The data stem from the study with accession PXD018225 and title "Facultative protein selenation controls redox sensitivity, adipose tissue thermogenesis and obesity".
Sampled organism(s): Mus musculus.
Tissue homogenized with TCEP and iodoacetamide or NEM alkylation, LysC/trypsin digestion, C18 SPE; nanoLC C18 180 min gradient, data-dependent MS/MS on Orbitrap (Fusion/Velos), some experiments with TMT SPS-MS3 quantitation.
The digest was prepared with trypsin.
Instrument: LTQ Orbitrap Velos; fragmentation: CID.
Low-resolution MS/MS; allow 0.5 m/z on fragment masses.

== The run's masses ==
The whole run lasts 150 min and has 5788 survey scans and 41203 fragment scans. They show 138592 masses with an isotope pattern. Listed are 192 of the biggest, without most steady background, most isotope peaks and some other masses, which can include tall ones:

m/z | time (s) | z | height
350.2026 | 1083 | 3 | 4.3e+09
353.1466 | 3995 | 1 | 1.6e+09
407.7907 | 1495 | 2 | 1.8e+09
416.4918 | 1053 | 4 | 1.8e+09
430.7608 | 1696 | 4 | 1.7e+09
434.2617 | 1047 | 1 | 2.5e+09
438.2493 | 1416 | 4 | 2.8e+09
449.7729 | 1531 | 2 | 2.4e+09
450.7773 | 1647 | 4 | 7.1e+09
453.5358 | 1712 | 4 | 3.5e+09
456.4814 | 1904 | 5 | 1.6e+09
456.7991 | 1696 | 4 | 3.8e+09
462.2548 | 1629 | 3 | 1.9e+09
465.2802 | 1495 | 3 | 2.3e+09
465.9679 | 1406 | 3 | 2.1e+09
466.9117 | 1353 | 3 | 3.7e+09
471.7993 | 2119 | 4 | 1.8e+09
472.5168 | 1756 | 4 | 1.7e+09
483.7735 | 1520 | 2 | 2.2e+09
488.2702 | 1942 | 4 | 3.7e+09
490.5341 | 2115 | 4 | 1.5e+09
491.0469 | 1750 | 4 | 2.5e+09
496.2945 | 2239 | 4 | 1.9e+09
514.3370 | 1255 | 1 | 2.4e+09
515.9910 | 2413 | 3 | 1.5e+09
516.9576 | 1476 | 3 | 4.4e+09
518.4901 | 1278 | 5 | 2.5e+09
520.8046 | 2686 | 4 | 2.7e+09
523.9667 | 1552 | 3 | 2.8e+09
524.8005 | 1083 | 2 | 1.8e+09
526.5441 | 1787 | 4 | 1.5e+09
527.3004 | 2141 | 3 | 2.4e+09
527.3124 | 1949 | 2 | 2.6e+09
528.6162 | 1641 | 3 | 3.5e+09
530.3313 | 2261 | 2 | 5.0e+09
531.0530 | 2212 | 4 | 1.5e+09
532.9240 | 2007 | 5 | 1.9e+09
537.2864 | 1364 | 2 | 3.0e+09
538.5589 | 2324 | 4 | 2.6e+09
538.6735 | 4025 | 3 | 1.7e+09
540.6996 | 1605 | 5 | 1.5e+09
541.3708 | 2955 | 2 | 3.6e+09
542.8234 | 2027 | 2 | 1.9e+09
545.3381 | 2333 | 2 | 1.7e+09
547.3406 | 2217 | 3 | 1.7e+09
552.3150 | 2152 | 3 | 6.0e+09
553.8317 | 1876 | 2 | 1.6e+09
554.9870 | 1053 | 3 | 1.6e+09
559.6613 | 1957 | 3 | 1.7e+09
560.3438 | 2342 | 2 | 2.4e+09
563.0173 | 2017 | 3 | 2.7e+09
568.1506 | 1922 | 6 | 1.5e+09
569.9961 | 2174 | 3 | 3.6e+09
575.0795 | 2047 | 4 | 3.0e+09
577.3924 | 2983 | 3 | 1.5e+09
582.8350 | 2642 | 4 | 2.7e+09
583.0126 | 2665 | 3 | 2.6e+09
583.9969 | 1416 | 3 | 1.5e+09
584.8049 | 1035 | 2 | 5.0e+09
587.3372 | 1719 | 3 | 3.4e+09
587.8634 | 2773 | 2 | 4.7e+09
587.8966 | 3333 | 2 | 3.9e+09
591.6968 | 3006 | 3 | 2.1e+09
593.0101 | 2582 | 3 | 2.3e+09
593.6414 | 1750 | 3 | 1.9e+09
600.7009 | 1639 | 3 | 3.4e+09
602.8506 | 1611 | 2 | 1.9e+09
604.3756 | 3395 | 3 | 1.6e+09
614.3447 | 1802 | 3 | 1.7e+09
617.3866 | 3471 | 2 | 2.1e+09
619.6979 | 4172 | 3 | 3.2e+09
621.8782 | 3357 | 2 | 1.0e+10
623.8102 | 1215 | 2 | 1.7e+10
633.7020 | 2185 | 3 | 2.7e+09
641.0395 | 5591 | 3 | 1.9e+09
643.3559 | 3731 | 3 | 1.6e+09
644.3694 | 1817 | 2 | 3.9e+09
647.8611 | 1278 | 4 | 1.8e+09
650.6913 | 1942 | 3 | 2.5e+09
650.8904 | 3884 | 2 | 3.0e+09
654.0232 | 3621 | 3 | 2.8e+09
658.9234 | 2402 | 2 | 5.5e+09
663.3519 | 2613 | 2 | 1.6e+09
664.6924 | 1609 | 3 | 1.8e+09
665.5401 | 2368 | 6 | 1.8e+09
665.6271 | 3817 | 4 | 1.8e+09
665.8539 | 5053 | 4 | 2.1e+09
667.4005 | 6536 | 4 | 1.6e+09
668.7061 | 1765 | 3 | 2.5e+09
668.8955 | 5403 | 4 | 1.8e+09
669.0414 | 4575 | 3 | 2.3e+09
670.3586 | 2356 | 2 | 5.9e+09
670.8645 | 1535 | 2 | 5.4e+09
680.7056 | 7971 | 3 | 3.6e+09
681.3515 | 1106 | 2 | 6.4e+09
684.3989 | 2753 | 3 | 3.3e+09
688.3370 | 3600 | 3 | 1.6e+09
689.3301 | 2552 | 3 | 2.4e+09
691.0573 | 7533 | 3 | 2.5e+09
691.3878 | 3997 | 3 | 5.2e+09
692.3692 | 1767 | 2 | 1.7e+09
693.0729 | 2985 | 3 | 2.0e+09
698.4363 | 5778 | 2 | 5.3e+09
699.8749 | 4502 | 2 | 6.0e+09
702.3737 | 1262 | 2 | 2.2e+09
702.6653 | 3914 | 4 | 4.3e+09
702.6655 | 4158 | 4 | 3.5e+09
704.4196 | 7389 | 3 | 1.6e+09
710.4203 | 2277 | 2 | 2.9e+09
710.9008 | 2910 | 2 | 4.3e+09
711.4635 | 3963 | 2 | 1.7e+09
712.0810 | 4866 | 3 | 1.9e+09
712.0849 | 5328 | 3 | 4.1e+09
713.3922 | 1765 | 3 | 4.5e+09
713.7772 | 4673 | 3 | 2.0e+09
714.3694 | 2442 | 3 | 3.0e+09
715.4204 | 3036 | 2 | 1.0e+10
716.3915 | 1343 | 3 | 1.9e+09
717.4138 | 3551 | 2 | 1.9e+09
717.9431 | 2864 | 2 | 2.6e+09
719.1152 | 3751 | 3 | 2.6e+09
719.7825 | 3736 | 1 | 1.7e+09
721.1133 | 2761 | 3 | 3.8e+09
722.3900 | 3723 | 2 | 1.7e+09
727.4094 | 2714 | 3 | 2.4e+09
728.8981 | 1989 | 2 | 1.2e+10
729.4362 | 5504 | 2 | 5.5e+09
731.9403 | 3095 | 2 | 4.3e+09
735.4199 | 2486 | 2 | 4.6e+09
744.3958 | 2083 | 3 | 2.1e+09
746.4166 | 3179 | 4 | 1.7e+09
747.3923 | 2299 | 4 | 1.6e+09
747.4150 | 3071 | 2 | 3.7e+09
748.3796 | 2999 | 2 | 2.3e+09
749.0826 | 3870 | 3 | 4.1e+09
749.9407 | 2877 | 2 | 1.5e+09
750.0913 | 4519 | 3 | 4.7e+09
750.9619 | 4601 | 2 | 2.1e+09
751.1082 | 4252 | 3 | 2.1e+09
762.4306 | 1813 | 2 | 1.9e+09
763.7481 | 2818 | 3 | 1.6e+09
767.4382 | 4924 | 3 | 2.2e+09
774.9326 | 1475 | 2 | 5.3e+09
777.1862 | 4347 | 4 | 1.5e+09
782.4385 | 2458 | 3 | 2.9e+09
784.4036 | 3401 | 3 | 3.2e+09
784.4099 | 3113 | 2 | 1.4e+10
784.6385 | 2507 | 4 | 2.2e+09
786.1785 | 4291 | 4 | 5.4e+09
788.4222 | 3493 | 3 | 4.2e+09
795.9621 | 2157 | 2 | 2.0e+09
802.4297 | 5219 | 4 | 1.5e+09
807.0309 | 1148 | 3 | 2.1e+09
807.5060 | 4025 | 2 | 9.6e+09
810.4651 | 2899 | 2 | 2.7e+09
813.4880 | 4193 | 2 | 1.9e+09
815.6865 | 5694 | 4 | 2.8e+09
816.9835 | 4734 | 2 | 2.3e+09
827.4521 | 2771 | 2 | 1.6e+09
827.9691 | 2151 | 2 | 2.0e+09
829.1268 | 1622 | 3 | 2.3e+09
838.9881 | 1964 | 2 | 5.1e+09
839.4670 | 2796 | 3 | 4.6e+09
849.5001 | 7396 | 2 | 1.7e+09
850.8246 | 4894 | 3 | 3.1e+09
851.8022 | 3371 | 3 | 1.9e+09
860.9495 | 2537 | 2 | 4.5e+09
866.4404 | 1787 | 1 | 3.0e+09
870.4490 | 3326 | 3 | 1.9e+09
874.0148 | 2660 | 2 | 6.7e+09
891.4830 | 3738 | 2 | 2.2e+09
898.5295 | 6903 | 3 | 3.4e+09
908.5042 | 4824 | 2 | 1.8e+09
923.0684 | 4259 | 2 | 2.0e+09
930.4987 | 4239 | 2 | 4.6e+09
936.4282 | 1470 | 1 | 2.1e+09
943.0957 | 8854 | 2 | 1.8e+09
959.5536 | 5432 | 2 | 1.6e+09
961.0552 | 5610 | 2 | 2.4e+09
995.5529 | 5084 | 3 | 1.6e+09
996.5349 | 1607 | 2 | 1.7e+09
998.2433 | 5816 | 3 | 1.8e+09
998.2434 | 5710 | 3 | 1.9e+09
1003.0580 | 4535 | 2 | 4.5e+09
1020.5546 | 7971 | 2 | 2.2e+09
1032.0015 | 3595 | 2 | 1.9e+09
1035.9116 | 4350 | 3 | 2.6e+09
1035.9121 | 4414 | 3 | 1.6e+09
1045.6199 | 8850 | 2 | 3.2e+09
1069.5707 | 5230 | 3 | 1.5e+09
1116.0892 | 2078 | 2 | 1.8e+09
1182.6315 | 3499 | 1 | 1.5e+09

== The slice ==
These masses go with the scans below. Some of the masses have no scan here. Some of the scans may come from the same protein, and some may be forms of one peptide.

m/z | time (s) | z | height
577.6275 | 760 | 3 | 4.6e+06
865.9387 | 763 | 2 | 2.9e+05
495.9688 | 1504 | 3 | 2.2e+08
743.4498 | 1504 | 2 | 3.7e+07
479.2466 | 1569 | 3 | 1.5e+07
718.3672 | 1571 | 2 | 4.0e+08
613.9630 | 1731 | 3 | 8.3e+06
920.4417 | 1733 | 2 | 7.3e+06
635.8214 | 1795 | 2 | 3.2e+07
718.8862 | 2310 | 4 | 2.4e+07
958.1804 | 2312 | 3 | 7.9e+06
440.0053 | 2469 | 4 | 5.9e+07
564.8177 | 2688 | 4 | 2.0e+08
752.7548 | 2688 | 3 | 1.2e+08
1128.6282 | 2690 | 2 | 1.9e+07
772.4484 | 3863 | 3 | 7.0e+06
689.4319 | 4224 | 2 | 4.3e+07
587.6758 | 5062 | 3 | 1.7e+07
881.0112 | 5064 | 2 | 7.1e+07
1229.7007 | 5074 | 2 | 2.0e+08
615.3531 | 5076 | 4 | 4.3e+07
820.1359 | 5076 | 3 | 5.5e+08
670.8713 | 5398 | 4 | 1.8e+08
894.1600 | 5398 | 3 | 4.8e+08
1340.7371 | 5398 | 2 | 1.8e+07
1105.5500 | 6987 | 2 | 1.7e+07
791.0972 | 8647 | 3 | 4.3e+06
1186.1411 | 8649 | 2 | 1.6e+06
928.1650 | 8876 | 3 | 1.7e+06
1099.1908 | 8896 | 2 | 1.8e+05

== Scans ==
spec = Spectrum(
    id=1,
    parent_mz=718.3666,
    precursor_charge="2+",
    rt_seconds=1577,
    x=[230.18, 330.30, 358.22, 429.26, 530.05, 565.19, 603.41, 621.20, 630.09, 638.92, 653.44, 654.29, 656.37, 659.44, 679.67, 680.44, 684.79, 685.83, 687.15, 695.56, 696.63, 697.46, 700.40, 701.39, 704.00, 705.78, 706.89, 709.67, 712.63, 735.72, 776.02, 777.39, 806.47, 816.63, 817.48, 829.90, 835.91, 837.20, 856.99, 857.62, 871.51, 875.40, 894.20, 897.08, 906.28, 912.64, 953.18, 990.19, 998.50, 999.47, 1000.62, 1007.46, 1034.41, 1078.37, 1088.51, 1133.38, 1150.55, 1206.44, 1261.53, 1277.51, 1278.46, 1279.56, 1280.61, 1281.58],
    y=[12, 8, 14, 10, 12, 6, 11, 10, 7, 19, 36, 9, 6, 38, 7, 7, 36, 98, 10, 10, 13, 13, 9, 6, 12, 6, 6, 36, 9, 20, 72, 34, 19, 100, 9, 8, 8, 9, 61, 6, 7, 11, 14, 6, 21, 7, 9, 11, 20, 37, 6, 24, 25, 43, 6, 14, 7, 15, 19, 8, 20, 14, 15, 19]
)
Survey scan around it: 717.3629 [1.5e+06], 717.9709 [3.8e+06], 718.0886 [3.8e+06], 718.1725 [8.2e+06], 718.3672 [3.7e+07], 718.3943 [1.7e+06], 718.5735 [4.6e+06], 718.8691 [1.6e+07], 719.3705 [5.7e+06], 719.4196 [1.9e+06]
Peaks accounted for: 1078.37 -> y8, 659.44 -> b4, 709.67 -> parent-H2O(2+), 777.39 -> y5, 1034.41 -> b6, 1007.46 -> y7, 906.28 -> y6, 1261.53 -> b8, 806.47 -> b5, 1133.38 -> b7, 358.22 -> b1, 530.05 -> b3, 429.26 -> b2, 330.30 -> a1, 630.09 -> y4
Candidates: {"(tmt)-QATEFC(nem)VQR": "99%"}

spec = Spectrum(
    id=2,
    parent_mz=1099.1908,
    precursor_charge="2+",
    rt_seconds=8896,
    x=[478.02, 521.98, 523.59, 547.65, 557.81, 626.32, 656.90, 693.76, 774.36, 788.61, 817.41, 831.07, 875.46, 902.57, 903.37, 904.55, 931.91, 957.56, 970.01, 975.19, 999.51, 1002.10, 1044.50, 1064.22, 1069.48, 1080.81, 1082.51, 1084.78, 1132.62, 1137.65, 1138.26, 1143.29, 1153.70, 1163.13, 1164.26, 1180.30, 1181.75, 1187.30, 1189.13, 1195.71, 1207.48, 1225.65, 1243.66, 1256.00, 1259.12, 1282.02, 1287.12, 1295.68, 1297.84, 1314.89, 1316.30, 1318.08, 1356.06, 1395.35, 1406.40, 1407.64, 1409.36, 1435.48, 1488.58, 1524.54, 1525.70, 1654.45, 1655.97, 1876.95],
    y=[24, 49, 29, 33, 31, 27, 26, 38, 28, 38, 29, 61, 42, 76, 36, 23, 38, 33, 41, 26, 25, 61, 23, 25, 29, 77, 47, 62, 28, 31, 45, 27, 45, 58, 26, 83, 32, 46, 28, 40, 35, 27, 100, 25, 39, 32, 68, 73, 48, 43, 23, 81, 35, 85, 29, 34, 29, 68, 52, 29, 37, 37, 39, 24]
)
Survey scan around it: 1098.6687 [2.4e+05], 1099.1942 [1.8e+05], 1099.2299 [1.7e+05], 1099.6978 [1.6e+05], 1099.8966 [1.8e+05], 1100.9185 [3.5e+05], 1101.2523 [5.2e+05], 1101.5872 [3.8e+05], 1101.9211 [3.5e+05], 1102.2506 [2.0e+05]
Peaks accounted for: 902.57 -> b6, 1295.68 -> y10, 875.46 -> y6, 903.37 -> b6 iso1, 1225.65 -> b9, 999.51 -> b7
Candidates: {"(tmt)-LLSLMDPLLPLSVLSK(tmt)": "90%"}

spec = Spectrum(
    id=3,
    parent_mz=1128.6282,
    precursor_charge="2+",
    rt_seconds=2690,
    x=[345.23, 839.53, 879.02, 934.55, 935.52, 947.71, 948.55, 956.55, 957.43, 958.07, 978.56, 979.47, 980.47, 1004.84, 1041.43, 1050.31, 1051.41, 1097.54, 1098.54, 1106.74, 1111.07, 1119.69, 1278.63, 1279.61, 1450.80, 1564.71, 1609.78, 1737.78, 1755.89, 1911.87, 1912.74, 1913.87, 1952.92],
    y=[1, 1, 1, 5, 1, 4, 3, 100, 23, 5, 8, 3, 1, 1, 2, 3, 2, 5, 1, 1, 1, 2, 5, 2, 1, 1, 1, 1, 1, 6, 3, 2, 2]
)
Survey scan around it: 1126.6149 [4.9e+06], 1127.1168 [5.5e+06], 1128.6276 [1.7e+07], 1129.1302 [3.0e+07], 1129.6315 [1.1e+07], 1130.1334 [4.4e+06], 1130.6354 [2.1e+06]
Peaks accounted for: 956.55 -> y14(2+), 978.56 -> y8, 1911.87 -> y14, 1278.63 -> b7, 979.47 -> y8 iso1, 1912.74 -> y14 iso1, 1041.43 -> b14(2+), 1952.92 -> b13, 1279.61 -> b7 iso1, 1609.78 -> b10
Candidates: {"(tmt)-DPHLNK(tmt)DLAFTLEER": "99%"}

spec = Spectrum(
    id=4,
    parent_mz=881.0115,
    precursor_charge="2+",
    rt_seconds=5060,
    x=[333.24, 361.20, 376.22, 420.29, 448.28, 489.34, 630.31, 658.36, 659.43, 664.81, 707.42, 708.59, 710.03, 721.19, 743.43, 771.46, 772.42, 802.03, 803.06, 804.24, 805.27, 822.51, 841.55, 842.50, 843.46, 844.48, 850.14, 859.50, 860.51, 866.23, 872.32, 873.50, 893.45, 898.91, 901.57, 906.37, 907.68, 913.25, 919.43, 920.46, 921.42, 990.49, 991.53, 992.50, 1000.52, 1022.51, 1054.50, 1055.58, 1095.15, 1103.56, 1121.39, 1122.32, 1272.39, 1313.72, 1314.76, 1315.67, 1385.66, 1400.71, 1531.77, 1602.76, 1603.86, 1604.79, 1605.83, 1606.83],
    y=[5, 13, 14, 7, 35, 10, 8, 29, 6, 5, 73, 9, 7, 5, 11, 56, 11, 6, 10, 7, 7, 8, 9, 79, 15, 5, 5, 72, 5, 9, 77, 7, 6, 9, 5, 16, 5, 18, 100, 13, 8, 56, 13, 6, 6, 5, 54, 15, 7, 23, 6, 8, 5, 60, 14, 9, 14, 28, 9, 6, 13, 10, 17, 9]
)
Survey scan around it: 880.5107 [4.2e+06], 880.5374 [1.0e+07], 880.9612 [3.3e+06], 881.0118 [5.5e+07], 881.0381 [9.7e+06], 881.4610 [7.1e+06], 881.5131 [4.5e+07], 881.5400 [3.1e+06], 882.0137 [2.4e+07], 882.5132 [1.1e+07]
Peaks accounted for: 919.43 -> y6, 842.50 -> b6, 872.32 -> parent-H2O(2+), 707.42 -> y4, 1313.72 -> y10, 990.49 -> y7, 771.46 -> b5, 1054.50 -> b8, 448.28 -> b2, 658.36 -> b4, 1400.71 -> y11, 1103.56 -> y8, 843.46 -> b6 iso1, 1055.58 -> b8 iso1, 376.22 -> y1, 1385.66 -> b11, 1314.76 -> y10 iso1, 920.46 -> y6 iso1, 361.20 -> b1, 991.53 -> y7 iso1, 743.43 -> a5, 772.42 -> b5 iso1, 489.34 -> y2, 708.59 -> y4 iso1, 822.51 -> y5, 630.31 -> a4, 420.29 -> a2, 659.43 -> b4 iso1, 333.24 -> a1, 901.57 -> y6-H2O
Candidates: {"(tmt)-MSPLLAPDSMLK(tmt)": "99%"}

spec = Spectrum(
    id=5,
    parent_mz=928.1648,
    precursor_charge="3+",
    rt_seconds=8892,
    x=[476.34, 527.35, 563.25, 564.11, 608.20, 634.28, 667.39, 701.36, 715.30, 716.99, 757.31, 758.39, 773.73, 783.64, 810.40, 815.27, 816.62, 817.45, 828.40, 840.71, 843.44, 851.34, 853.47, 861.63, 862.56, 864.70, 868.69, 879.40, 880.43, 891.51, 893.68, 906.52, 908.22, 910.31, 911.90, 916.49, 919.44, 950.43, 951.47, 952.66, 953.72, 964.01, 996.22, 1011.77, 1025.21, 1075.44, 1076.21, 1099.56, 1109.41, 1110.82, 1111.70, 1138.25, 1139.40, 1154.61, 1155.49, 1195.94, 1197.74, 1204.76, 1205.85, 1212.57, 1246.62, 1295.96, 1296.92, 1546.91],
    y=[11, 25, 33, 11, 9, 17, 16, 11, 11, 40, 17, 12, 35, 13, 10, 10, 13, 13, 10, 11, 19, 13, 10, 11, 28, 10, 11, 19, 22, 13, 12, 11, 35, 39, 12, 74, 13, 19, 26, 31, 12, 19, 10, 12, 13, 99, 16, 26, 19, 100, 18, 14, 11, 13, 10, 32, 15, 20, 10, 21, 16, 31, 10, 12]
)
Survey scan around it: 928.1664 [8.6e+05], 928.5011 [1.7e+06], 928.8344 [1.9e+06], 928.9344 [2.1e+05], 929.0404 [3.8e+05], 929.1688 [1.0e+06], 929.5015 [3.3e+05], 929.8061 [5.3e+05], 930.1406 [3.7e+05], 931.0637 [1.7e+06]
Peaks accounted for: 1110.82 -> b18(2+), 1075.44 -> y20(2+) or b17(2+), 908.22 -> b14-H2O(2+), 773.73 -> b11(2+), 563.25 -> y5, 952.66 -> b15(2+), 1295.96 -> b22-H2O(2+), 1204.76 -> b20(2+), 843.44 -> b5-H2O, 879.40 -> y8, 950.43 -> y9, 634.28 -> y6 or b3, 564.11 -> y5 iso1, 476.34 -> y4
Candidates: {"(tmt)-AFWNITEIEVLSSLANMASTTVR": "90%"}

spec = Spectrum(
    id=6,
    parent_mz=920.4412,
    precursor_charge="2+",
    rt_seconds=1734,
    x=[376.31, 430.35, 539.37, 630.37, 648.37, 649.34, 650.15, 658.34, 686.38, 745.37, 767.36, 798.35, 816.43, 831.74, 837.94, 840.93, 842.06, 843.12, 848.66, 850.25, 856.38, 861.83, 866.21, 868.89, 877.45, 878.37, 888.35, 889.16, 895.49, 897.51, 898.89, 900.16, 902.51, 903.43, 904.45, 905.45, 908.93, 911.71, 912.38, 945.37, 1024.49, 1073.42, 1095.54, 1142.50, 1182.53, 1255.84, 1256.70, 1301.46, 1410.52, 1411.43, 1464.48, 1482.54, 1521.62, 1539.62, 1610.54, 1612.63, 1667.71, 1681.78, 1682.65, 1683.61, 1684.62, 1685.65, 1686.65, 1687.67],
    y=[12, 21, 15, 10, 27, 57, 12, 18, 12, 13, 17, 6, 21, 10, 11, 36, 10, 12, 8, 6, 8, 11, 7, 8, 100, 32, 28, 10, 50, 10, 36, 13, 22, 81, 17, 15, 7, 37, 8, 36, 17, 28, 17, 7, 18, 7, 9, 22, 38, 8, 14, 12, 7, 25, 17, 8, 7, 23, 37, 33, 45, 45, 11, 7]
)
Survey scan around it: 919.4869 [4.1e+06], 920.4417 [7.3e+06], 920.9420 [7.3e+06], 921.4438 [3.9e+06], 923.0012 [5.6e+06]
Peaks accounted for: 877.45 -> y4-H2O, 895.49 -> y4, 1410.52 -> y8, 911.71 -> parent-H2O(2+), 945.37 -> b6, 878.37 -> y4-H2O iso1, 1073.42 -> b7, 1539.62 -> y9, 1301.46 -> b8, 430.35 -> b2, 816.43 -> b5, 1182.53 -> y7, 658.34 -> b3, 767.36 -> y3, 1024.49 -> y5, 1095.54 -> y6, 539.37 -> y2, 1464.48 -> b9, 745.37 -> b4, 376.31 -> y1, 630.37 -> a3, 1411.43 -> y8 iso1, 1521.62 -> y9-H2O, 798.35 -> b5-H2O
Candidates: {"(tmt)-AEC(nem)SAEQC(nem)YK(tmt)": "99%"}

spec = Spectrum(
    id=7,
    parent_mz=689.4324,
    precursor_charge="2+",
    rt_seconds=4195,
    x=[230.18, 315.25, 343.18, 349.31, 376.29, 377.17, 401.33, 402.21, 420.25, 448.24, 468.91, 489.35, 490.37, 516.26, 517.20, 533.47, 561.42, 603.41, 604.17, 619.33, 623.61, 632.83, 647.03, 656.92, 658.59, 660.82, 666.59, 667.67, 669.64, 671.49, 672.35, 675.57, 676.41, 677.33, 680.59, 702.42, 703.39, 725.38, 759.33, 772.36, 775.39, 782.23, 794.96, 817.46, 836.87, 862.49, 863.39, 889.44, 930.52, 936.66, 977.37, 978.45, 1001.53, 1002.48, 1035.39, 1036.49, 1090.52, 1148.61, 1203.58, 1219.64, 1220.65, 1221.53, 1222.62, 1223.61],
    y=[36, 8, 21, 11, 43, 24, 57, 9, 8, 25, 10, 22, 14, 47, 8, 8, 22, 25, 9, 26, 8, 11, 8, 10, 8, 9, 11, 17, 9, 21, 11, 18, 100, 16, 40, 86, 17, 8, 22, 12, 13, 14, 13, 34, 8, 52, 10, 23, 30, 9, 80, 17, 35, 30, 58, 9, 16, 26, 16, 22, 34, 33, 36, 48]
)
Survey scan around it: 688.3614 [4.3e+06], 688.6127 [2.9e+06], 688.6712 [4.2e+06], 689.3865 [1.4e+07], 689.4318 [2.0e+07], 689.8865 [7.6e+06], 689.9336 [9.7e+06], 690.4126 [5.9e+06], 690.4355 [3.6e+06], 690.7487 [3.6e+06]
Peaks accounted for: 676.41 -> b4, 702.42 -> y4, 376.29 -> y1, 680.59 -> parent-H2O(2+), 1001.53 -> y7, 817.46 -> y5, 930.52 -> y6, 448.24 -> b2, 603.41 -> y3, 377.17 -> b1, 889.44 -> b6, 561.42 -> b3, 489.35 -> y2, 703.39 -> y4 iso1, 677.33 -> b4 iso1, 775.39 -> b5, 349.31 -> a1, 533.47 -> a3, 420.25 -> a2
Candidates: {"(tmt)-FALDVNIK(tmt)": "99%"}

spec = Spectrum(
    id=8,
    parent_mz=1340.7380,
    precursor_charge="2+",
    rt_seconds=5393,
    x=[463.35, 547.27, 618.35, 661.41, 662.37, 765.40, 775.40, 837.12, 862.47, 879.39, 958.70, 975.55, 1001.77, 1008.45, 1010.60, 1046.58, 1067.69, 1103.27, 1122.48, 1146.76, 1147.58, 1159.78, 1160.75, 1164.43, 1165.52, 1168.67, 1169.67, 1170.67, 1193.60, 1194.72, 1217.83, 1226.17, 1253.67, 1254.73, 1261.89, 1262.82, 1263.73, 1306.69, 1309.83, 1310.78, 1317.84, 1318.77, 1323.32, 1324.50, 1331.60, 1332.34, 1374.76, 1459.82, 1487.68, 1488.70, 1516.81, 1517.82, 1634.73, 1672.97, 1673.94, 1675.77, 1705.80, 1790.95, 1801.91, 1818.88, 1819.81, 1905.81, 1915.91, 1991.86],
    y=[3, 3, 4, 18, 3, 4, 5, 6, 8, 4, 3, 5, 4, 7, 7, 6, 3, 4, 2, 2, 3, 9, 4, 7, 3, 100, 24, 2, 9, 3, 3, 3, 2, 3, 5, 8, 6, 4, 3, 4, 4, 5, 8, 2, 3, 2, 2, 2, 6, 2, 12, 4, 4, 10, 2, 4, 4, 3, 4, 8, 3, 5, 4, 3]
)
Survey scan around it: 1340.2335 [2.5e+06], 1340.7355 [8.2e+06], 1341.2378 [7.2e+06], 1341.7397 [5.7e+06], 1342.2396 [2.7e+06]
Peaks accounted for: 1168.67 -> y19(2+), 661.41 -> y4, 1516.81 -> y12, 1672.97 -> y13, 1159.78 -> y19-H2O(2+), 1193.60 -> y9, 862.47 -> y6, 1818.88 -> b14, 1164.43 -> b8, 1008.45 -> b7, 1487.68 -> b11, 837.12 -> y13(2+), 1046.58 -> y8, 975.55 -> y7, 775.40 -> y5, 1905.81 -> b15, 1306.69 -> y10, 1517.82 -> y12 iso1, 618.35 -> b4, 879.39 -> b6, 1634.73 -> b12, 1705.80 -> b13, 765.40 -> b5, 1147.58 -> b8-NH3, 463.35 -> y2, 1165.52 -> b8 iso1, 1790.95 -> a14, 1819.81 -> b14 iso1, 662.37 -> y4 iso1, 1067.69 -> y17(2+), 1194.72 -> y9 iso1, 1488.70 -> b11 iso1, 1374.76 -> b10, 1459.82 -> a11, 1673.94 -> y13 iso1
Candidates: {"(tmt)-DMAAFNERPIIFALSNPTSK(tmt)": "99%"}

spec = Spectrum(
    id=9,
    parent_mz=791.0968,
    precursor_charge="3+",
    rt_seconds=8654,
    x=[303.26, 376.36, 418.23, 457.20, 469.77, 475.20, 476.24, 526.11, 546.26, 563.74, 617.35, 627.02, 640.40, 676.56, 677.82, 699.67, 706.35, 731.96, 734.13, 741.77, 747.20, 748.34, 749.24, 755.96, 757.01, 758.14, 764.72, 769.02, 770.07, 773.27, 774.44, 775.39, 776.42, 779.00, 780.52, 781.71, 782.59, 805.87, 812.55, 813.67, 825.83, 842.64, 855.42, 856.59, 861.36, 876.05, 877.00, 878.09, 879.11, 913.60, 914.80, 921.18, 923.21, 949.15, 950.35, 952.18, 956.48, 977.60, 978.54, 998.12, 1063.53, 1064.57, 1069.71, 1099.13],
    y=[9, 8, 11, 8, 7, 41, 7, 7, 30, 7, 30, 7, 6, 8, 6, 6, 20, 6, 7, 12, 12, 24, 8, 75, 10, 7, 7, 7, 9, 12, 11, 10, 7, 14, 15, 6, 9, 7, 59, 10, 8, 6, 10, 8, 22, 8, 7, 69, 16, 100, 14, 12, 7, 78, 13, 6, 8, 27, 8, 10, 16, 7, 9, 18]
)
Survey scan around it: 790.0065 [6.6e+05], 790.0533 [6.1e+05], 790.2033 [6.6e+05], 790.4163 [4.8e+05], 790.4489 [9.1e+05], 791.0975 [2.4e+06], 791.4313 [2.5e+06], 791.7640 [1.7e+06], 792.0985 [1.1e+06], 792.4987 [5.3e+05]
Peaks accounted for: 913.60 -> b15(2+), 949.15 -> b16(2+), 755.96 -> b12(2+), 878.09 -> b14(2+), 812.55 -> b13(2+), 475.20 -> y5, 546.26 -> y6, 617.35 -> y7, 977.60 -> b17(2+), 748.34 -> y8, 861.36 -> y9, 706.35 -> b11(2+), 1099.13 -> b20(2+), 1063.53 -> b19(2+), 418.23 -> y4, 855.42 -> b6, 303.26 -> y3, 1069.71 -> b8, 956.48 -> b7, 457.20 -> y5-H2O, 749.24 -> y8 iso1, 476.24 -> y5 iso1, 923.21 -> y18(2+), 677.82 -> b10(2+), 640.40 -> b4
Candidates: {"(tmt)-ALLLTNTLGC(nem)GVLMAAGDGAR": "99%"}

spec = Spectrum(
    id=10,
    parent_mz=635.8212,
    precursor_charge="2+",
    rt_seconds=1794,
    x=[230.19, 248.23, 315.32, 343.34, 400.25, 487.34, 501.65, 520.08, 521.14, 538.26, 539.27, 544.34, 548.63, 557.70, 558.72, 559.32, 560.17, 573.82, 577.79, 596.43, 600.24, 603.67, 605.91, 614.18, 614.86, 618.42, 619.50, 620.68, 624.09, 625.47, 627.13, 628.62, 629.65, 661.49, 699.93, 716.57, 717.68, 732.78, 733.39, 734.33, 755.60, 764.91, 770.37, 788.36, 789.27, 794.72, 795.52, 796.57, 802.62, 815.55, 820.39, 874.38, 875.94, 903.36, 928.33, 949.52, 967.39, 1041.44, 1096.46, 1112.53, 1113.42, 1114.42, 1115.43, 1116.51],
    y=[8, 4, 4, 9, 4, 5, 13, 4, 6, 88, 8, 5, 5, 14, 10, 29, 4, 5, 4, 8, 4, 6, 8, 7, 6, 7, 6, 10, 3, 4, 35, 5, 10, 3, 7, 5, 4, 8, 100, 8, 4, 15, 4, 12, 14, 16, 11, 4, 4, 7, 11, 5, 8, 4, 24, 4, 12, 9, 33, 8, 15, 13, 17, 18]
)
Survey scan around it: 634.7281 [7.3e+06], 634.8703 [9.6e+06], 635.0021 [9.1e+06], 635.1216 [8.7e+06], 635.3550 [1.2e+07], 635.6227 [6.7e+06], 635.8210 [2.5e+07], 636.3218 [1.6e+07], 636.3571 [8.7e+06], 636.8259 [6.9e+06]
Peaks accounted for: 733.39 -> b5, 538.26 -> y4, 627.13 -> parent-H2O(2+), 1096.46 -> b8, 928.33 -> y8, 967.39 -> b7, 820.39 -> b6, 343.34 -> b1, 734.33 -> b5 iso1, 539.27 -> y4 iso1, 618.42 -> b4, 521.14 -> y4-NH3, 487.34 -> b3, 600.24 -> b4-H2O, 315.32 -> a1, 400.25 -> b2, 949.52 -> b7-H2O
Candidates: {"(tmt)-LGSMDSFER": "99%"}

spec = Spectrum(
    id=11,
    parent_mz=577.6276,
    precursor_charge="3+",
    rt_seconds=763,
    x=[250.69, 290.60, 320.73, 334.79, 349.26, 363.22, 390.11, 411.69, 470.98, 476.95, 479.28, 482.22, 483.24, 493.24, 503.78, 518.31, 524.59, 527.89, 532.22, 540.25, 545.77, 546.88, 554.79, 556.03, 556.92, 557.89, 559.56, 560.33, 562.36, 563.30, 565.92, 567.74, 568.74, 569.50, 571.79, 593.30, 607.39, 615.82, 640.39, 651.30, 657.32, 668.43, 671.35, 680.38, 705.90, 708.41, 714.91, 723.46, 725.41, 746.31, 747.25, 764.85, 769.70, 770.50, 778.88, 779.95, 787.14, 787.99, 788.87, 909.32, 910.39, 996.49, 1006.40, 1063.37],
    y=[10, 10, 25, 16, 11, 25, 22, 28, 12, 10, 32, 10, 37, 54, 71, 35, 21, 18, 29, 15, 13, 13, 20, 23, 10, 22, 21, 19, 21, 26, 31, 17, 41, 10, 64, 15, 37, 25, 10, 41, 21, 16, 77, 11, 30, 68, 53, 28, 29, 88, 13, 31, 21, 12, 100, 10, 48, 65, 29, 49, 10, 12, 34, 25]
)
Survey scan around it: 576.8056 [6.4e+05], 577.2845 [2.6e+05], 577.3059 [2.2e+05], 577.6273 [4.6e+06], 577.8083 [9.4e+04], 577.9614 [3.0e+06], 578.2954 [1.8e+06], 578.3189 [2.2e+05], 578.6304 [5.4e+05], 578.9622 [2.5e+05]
Peaks accounted for: 778.88 -> b12(2+), 746.31 -> y5, 671.35 -> b10(2+), 503.78 -> y7(2+), 571.79 -> parent-H2O(3+), 493.24 -> b8(2+), 714.91 -> b11(2+), 909.32 -> y6, 607.39 -> b9(2+), 483.24 -> b3-NH3, 518.31 -> y4, 1006.40 -> y7, 725.41 -> b6, 532.22 -> y8(2+), 411.69 -> b7(2+), 363.22 -> b6(2+), 1063.37 -> y8, 390.11 -> y3, 567.74 -> y9(2+), 668.43 -> b5, 334.79 -> b5(2+), 747.25 -> y5 iso1, 640.39 -> a5, 910.39 -> y6 iso1, 250.69 -> b3(2+)
Candidates: {"(tmt)-RGGPAGPYC(nem)QSQR": "99%"}

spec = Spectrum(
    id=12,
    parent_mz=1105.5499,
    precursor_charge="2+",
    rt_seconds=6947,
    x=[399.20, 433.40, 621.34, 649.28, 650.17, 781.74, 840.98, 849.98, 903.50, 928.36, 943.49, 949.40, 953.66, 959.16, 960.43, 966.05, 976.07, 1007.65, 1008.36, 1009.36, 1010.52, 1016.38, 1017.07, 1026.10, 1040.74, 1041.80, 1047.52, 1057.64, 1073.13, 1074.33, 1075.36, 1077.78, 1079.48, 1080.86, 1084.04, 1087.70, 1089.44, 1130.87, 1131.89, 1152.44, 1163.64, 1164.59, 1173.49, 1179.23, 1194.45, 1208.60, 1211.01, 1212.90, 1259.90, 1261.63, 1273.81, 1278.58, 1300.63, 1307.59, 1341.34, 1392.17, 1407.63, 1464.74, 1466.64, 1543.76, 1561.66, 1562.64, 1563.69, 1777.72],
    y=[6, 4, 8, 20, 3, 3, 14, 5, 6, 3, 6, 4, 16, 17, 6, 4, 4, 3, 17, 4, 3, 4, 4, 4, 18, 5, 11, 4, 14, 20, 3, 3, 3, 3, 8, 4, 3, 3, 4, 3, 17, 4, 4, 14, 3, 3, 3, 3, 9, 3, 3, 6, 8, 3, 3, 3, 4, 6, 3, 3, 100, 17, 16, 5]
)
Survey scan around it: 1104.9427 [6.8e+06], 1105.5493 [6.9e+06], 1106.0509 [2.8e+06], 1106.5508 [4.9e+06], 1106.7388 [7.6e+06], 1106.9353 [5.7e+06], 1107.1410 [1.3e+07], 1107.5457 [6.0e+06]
Peaks accounted for: 1561.66 -> y11, 649.28 -> b5, 1562.64 -> y11 iso1, 1163.64 -> y7, 840.98 -> y12-H2O(2+), 1047.52 -> b9, 621.34 -> a5, 1464.74 -> y10, 903.50 -> y5, 1278.58 -> y8, 399.20 -> b3, 849.98 -> y12(2+), 1777.72 -> b14, 1164.59 -> y7 iso1, 433.40 -> y2, 1407.63 -> y9, 1307.59 -> b11, 1261.63 -> y8-NH3, 1194.45 -> b10, 1543.76 -> y11-H2O, 650.17 -> b5 iso1
Candidates: {"C(nem)GIIHPGEDFLC(nem)LEGK(tmt)": "50%", "C(nem)GILHPGEDFLC(nem)LEGK(tmt)": "50%"}

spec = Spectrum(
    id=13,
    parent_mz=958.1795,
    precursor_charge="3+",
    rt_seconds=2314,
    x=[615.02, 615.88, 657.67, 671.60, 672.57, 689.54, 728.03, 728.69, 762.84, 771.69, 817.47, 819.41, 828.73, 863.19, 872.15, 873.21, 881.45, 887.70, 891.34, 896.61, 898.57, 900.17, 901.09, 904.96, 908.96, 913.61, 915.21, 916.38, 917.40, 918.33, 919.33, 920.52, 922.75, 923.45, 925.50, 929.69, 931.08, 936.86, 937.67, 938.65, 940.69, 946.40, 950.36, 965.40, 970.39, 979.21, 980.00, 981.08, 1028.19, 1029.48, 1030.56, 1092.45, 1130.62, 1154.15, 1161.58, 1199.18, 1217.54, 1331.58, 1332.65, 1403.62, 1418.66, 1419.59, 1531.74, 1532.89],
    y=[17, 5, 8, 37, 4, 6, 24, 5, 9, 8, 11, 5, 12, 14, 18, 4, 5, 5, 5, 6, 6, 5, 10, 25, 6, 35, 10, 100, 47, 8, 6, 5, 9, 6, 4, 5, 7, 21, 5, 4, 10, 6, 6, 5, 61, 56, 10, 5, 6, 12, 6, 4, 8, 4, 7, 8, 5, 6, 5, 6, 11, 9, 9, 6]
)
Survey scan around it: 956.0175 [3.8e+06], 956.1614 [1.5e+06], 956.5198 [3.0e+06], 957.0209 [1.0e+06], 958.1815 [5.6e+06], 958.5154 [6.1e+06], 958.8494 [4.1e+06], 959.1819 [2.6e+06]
Peaks accounted for: 916.38 -> y9, 979.21 -> b17(2+), 917.40 -> y9 iso1, 671.60 -> b11(2+), 913.61 -> b16-H2O(2+), 728.03 -> b12(2+), 872.15 -> b15(2+), 615.02 -> b10(2+), 863.19 -> b15-H2O(2+), 828.73 -> b14(2+), 1029.48 -> y10, 1418.66 -> y14, 817.47 -> b5, 1419.59 -> y14 iso1, 1531.74 -> y15, 922.75 -> b16(2+), 1130.62 -> y11, 771.69 -> b13(2+), 1030.56 -> y10 iso1, 1532.89 -> y15 iso1, 1331.58 -> y13, 819.41 -> y8, 1217.54 -> y12, 1332.65 -> y13 iso1
Candidates: {"(tmt)-THVHIGEGPAIISNSTIPENVTSGGR": "90%"}

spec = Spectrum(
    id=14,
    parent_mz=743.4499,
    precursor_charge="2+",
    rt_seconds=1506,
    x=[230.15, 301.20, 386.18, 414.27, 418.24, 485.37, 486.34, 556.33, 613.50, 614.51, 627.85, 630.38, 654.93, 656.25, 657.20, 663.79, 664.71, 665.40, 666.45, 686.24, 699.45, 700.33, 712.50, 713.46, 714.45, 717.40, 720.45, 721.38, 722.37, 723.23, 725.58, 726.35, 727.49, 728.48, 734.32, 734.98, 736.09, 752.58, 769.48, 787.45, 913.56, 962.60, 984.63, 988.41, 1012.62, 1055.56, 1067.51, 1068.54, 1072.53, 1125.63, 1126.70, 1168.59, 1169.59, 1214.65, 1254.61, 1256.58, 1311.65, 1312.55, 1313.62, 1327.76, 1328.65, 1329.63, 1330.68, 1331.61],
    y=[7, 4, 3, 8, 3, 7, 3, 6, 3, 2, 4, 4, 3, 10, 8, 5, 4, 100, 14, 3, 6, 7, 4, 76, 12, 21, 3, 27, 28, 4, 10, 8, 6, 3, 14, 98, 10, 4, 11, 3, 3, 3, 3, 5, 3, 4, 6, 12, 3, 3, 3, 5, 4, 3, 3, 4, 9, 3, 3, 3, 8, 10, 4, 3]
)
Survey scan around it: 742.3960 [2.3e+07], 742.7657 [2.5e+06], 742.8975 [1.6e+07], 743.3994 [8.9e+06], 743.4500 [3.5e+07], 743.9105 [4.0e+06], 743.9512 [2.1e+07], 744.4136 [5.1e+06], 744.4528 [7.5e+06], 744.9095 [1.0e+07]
Peaks accounted for: 717.40 -> y6, 734.32 -> parent-H2O(2+), 769.48 -> b6, 656.25 -> b11(2+), 1311.65 -> b11, 414.27 -> b2, 700.33 -> y6-NH3, 485.37 -> b3, 556.33 -> b4, 1168.59 -> y11-NH3, 301.20 -> b1, 1169.59 -> y11-NH3 iso1, 1055.56 -> y10-NH3, 1312.55 -> b11 iso1, 613.50 -> b5, 962.60 -> b8-NH3, 1126.70 -> b9, 1072.53 -> y10, 913.56 -> y8-NH3, 1254.61 -> b10, 486.34 -> b3 iso1
Candidates: {"(tmt)-ALAAGRPLFQGR": "99%"}

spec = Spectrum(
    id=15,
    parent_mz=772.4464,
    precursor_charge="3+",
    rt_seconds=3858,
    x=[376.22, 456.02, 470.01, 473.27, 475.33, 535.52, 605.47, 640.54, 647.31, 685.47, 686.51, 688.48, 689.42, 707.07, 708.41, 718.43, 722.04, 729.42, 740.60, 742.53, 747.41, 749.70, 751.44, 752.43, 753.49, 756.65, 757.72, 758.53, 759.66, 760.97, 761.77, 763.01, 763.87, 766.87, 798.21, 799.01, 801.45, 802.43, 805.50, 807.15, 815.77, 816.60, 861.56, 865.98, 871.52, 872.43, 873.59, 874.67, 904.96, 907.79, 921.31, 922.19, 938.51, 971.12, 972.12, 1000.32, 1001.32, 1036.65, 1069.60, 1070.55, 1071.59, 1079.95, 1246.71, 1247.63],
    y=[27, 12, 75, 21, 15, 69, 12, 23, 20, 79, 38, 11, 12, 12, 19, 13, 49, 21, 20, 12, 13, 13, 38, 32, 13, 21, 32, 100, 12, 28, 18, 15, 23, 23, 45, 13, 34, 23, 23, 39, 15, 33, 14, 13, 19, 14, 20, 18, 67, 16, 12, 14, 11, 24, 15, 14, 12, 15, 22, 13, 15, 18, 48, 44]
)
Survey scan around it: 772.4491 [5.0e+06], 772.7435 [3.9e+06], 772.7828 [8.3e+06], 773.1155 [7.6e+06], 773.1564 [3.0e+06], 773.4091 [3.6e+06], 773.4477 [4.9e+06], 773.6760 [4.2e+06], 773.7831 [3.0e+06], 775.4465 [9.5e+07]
Peaks accounted for: 685.47 -> y4, 470.01 -> b7(2+), 535.52 -> b8(2+), 722.04 -> b11(2+), 1246.71 -> y9, 1247.63 -> y9 iso1, 807.15 -> b13-H2O(2+), 686.51 -> y4 iso1, 801.45 -> b6, 757.72 -> y11(2+), 376.22 -> y1, 640.54 -> b10(2+), 802.43 -> b6 iso1, 1069.60 -> b8, 873.59 -> y6, 475.33 -> y2, 1036.65 -> y7, 1000.32 -> y16(2+), 1070.55 -> b8 iso1, 689.42 -> y10(2+), 921.31 -> b15(2+), 688.48 -> b5, 938.51 -> b7
Candidates: {"(tmt)-SSQGVLHMPLYTSPIVK(tmt)": "99%"}

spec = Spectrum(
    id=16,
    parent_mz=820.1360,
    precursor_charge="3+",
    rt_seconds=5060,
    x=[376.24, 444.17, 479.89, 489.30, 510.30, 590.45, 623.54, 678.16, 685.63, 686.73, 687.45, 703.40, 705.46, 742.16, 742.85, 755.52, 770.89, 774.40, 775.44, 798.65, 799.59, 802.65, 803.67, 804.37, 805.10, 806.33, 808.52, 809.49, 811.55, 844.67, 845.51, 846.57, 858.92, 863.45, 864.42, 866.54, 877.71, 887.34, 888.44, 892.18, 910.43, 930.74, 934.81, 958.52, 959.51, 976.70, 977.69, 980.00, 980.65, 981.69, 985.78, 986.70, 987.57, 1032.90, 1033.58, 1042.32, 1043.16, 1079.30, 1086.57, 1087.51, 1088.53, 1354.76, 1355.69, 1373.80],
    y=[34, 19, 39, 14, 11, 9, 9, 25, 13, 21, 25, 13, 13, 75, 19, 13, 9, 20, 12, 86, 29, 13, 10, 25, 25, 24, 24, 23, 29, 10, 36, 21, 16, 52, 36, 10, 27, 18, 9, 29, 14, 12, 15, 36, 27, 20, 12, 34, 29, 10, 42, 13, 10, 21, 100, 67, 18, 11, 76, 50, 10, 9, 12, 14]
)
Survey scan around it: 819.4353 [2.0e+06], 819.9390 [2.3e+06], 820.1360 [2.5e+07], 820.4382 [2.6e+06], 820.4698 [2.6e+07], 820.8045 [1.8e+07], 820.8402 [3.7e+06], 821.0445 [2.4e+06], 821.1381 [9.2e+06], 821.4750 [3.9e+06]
Peaks accounted for: 798.65 -> b14(2+), 1086.57 -> b9, 742.16 -> b13(2+), 1042.32 -> b19(2+), 863.45 -> y6, 1087.51 -> b9 iso1, 985.78 -> b18(2+), 479.89 -> b8(2+), 864.42 -> y6 iso1, 958.52 -> b8, 376.24 -> y1, 959.51 -> b8 iso1, 877.71 -> b16(2+), 686.73 -> y11(2+), 774.40 -> b6, 976.70 -> y7 or b18-H2O(2+), 887.34 -> b7, 489.30 -> y2, 685.63 -> b12(2+), 703.40 -> b5, 705.46 -> y4, 775.44 -> b6 iso1, 888.44 -> b7 iso1, 590.45 -> y3
Candidates: {"(tmt)-SVSEAALAQPEGLLGTDTLK(tmt)": "99%"}

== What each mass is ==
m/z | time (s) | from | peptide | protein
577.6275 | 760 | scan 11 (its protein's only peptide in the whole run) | (tmt)-RGGPAGPYC(nem)QSQR | Ears2 (rests on one peptide)
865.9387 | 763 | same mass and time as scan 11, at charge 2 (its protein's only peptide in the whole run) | (tmt)-RGGPAGPYC(nem)QSQR | Ears2 (rests on one peptide)
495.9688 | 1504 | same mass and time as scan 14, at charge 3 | (tmt)-ALAAGRPLFQGR | Mpv17l2
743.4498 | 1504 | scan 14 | (tmt)-ALAAGRPLFQGR | Mpv17l2
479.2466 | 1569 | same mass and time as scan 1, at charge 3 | (tmt)-QATEFC(nem)VQR | Lipe
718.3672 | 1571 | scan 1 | (tmt)-QATEFC(nem)VQR | Lipe
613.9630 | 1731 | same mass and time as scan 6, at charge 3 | (tmt)-AEC(nem)SAEQC(nem)YK(tmt) | Me1
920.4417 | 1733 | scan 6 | (tmt)-AEC(nem)SAEQC(nem)YK(tmt) | Me1
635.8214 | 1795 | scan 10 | (tmt)-LGSMDSFER | Tbc1d4
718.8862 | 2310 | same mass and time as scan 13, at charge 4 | (tmt)-THVHIGEGPAIISNSTIPENVTSGGR | Tbc1d4
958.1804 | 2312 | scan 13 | (tmt)-THVHIGEGPAIISNSTIPENVTSGGR | Tbc1d4
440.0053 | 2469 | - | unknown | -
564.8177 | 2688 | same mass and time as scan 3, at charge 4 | (tmt)-DPHLNK(tmt)DLAFTLEER | Me1
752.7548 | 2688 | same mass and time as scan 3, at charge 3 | (tmt)-DPHLNK(tmt)DLAFTLEER | Me1
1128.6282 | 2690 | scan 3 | (tmt)-DPHLNK(tmt)DLAFTLEER | Me1
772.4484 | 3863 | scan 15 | (tmt)-SSQGVLHMPLYTSPIVK(tmt) | Lipe
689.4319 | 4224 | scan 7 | (tmt)-FALDVNIK(tmt) | Vps13a
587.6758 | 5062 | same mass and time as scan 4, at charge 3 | (tmt)-MSPLLAPDSMLK(tmt) | Lipe
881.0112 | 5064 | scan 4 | (tmt)-MSPLLAPDSMLK(tmt) | Lipe
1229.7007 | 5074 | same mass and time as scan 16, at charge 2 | (tmt)-SVSEAALAQPEGLLGTDTLK(tmt) | Lipe
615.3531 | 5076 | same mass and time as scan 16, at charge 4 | (tmt)-SVSEAALAQPEGLLGTDTLK(tmt) | Lipe
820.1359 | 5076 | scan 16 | (tmt)-SVSEAALAQPEGLLGTDTLK(tmt) | Lipe
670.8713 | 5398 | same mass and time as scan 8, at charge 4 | (tmt)-DMAAFNERPIIFALSNPTSK(tmt) | Me1
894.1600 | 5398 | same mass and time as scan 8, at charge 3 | (tmt)-DMAAFNERPIIFALSNPTSK(tmt) | Me1
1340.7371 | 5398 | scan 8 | (tmt)-DMAAFNERPIIFALSNPTSK(tmt) | Me1
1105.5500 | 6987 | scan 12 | C(nem)GIIHPGEDFLC(nem)LEGK(tmt) (I or L uncertain) | Atp2b1 (or a close relative)
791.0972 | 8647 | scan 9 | (tmt)-ALLLTNTLGC(nem)GVLMAAGDGAR | Mpv17l2
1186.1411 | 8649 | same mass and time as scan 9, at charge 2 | (tmt)-ALLLTNTLGC(nem)GVLMAAGDGAR | Mpv17l2
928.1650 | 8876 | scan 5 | (tmt)-AFWNITEIEVLSSLANMASTTVR | Lipe
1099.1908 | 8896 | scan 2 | (tmt)-LLSLMDPLLPLSVLSK(tmt) | Lipe

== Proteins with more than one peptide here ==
- Scans 1, 2, 4, 5, 15 and 16: 6 peptides of Hormone-sensitive lipase (Lipe, P54310). These scans cover residues 240-262, 465-480, 557-576, 650-666, 670-681 and 738-746 of its 759 residues.
- Scans 3, 6 and 8: 3 peptides of NADP-dependent malic enzyme (Me1, P06801). These scans cover residues 21-35 and 393-422 of its 572 residues.
- Scans 9 and 14: 2 peptides of Mpv17-like protein 2 (Mpv17l2, Q8VIK2). These scans cover residues 12-44 of its 200 residues.
- Scans 10 and 13: 2 peptides of TBC1 domain family member 4 (Tbc1d4, Q8BYJ6). These scans cover residues 535-560 and 593-601 of its 1307 residues.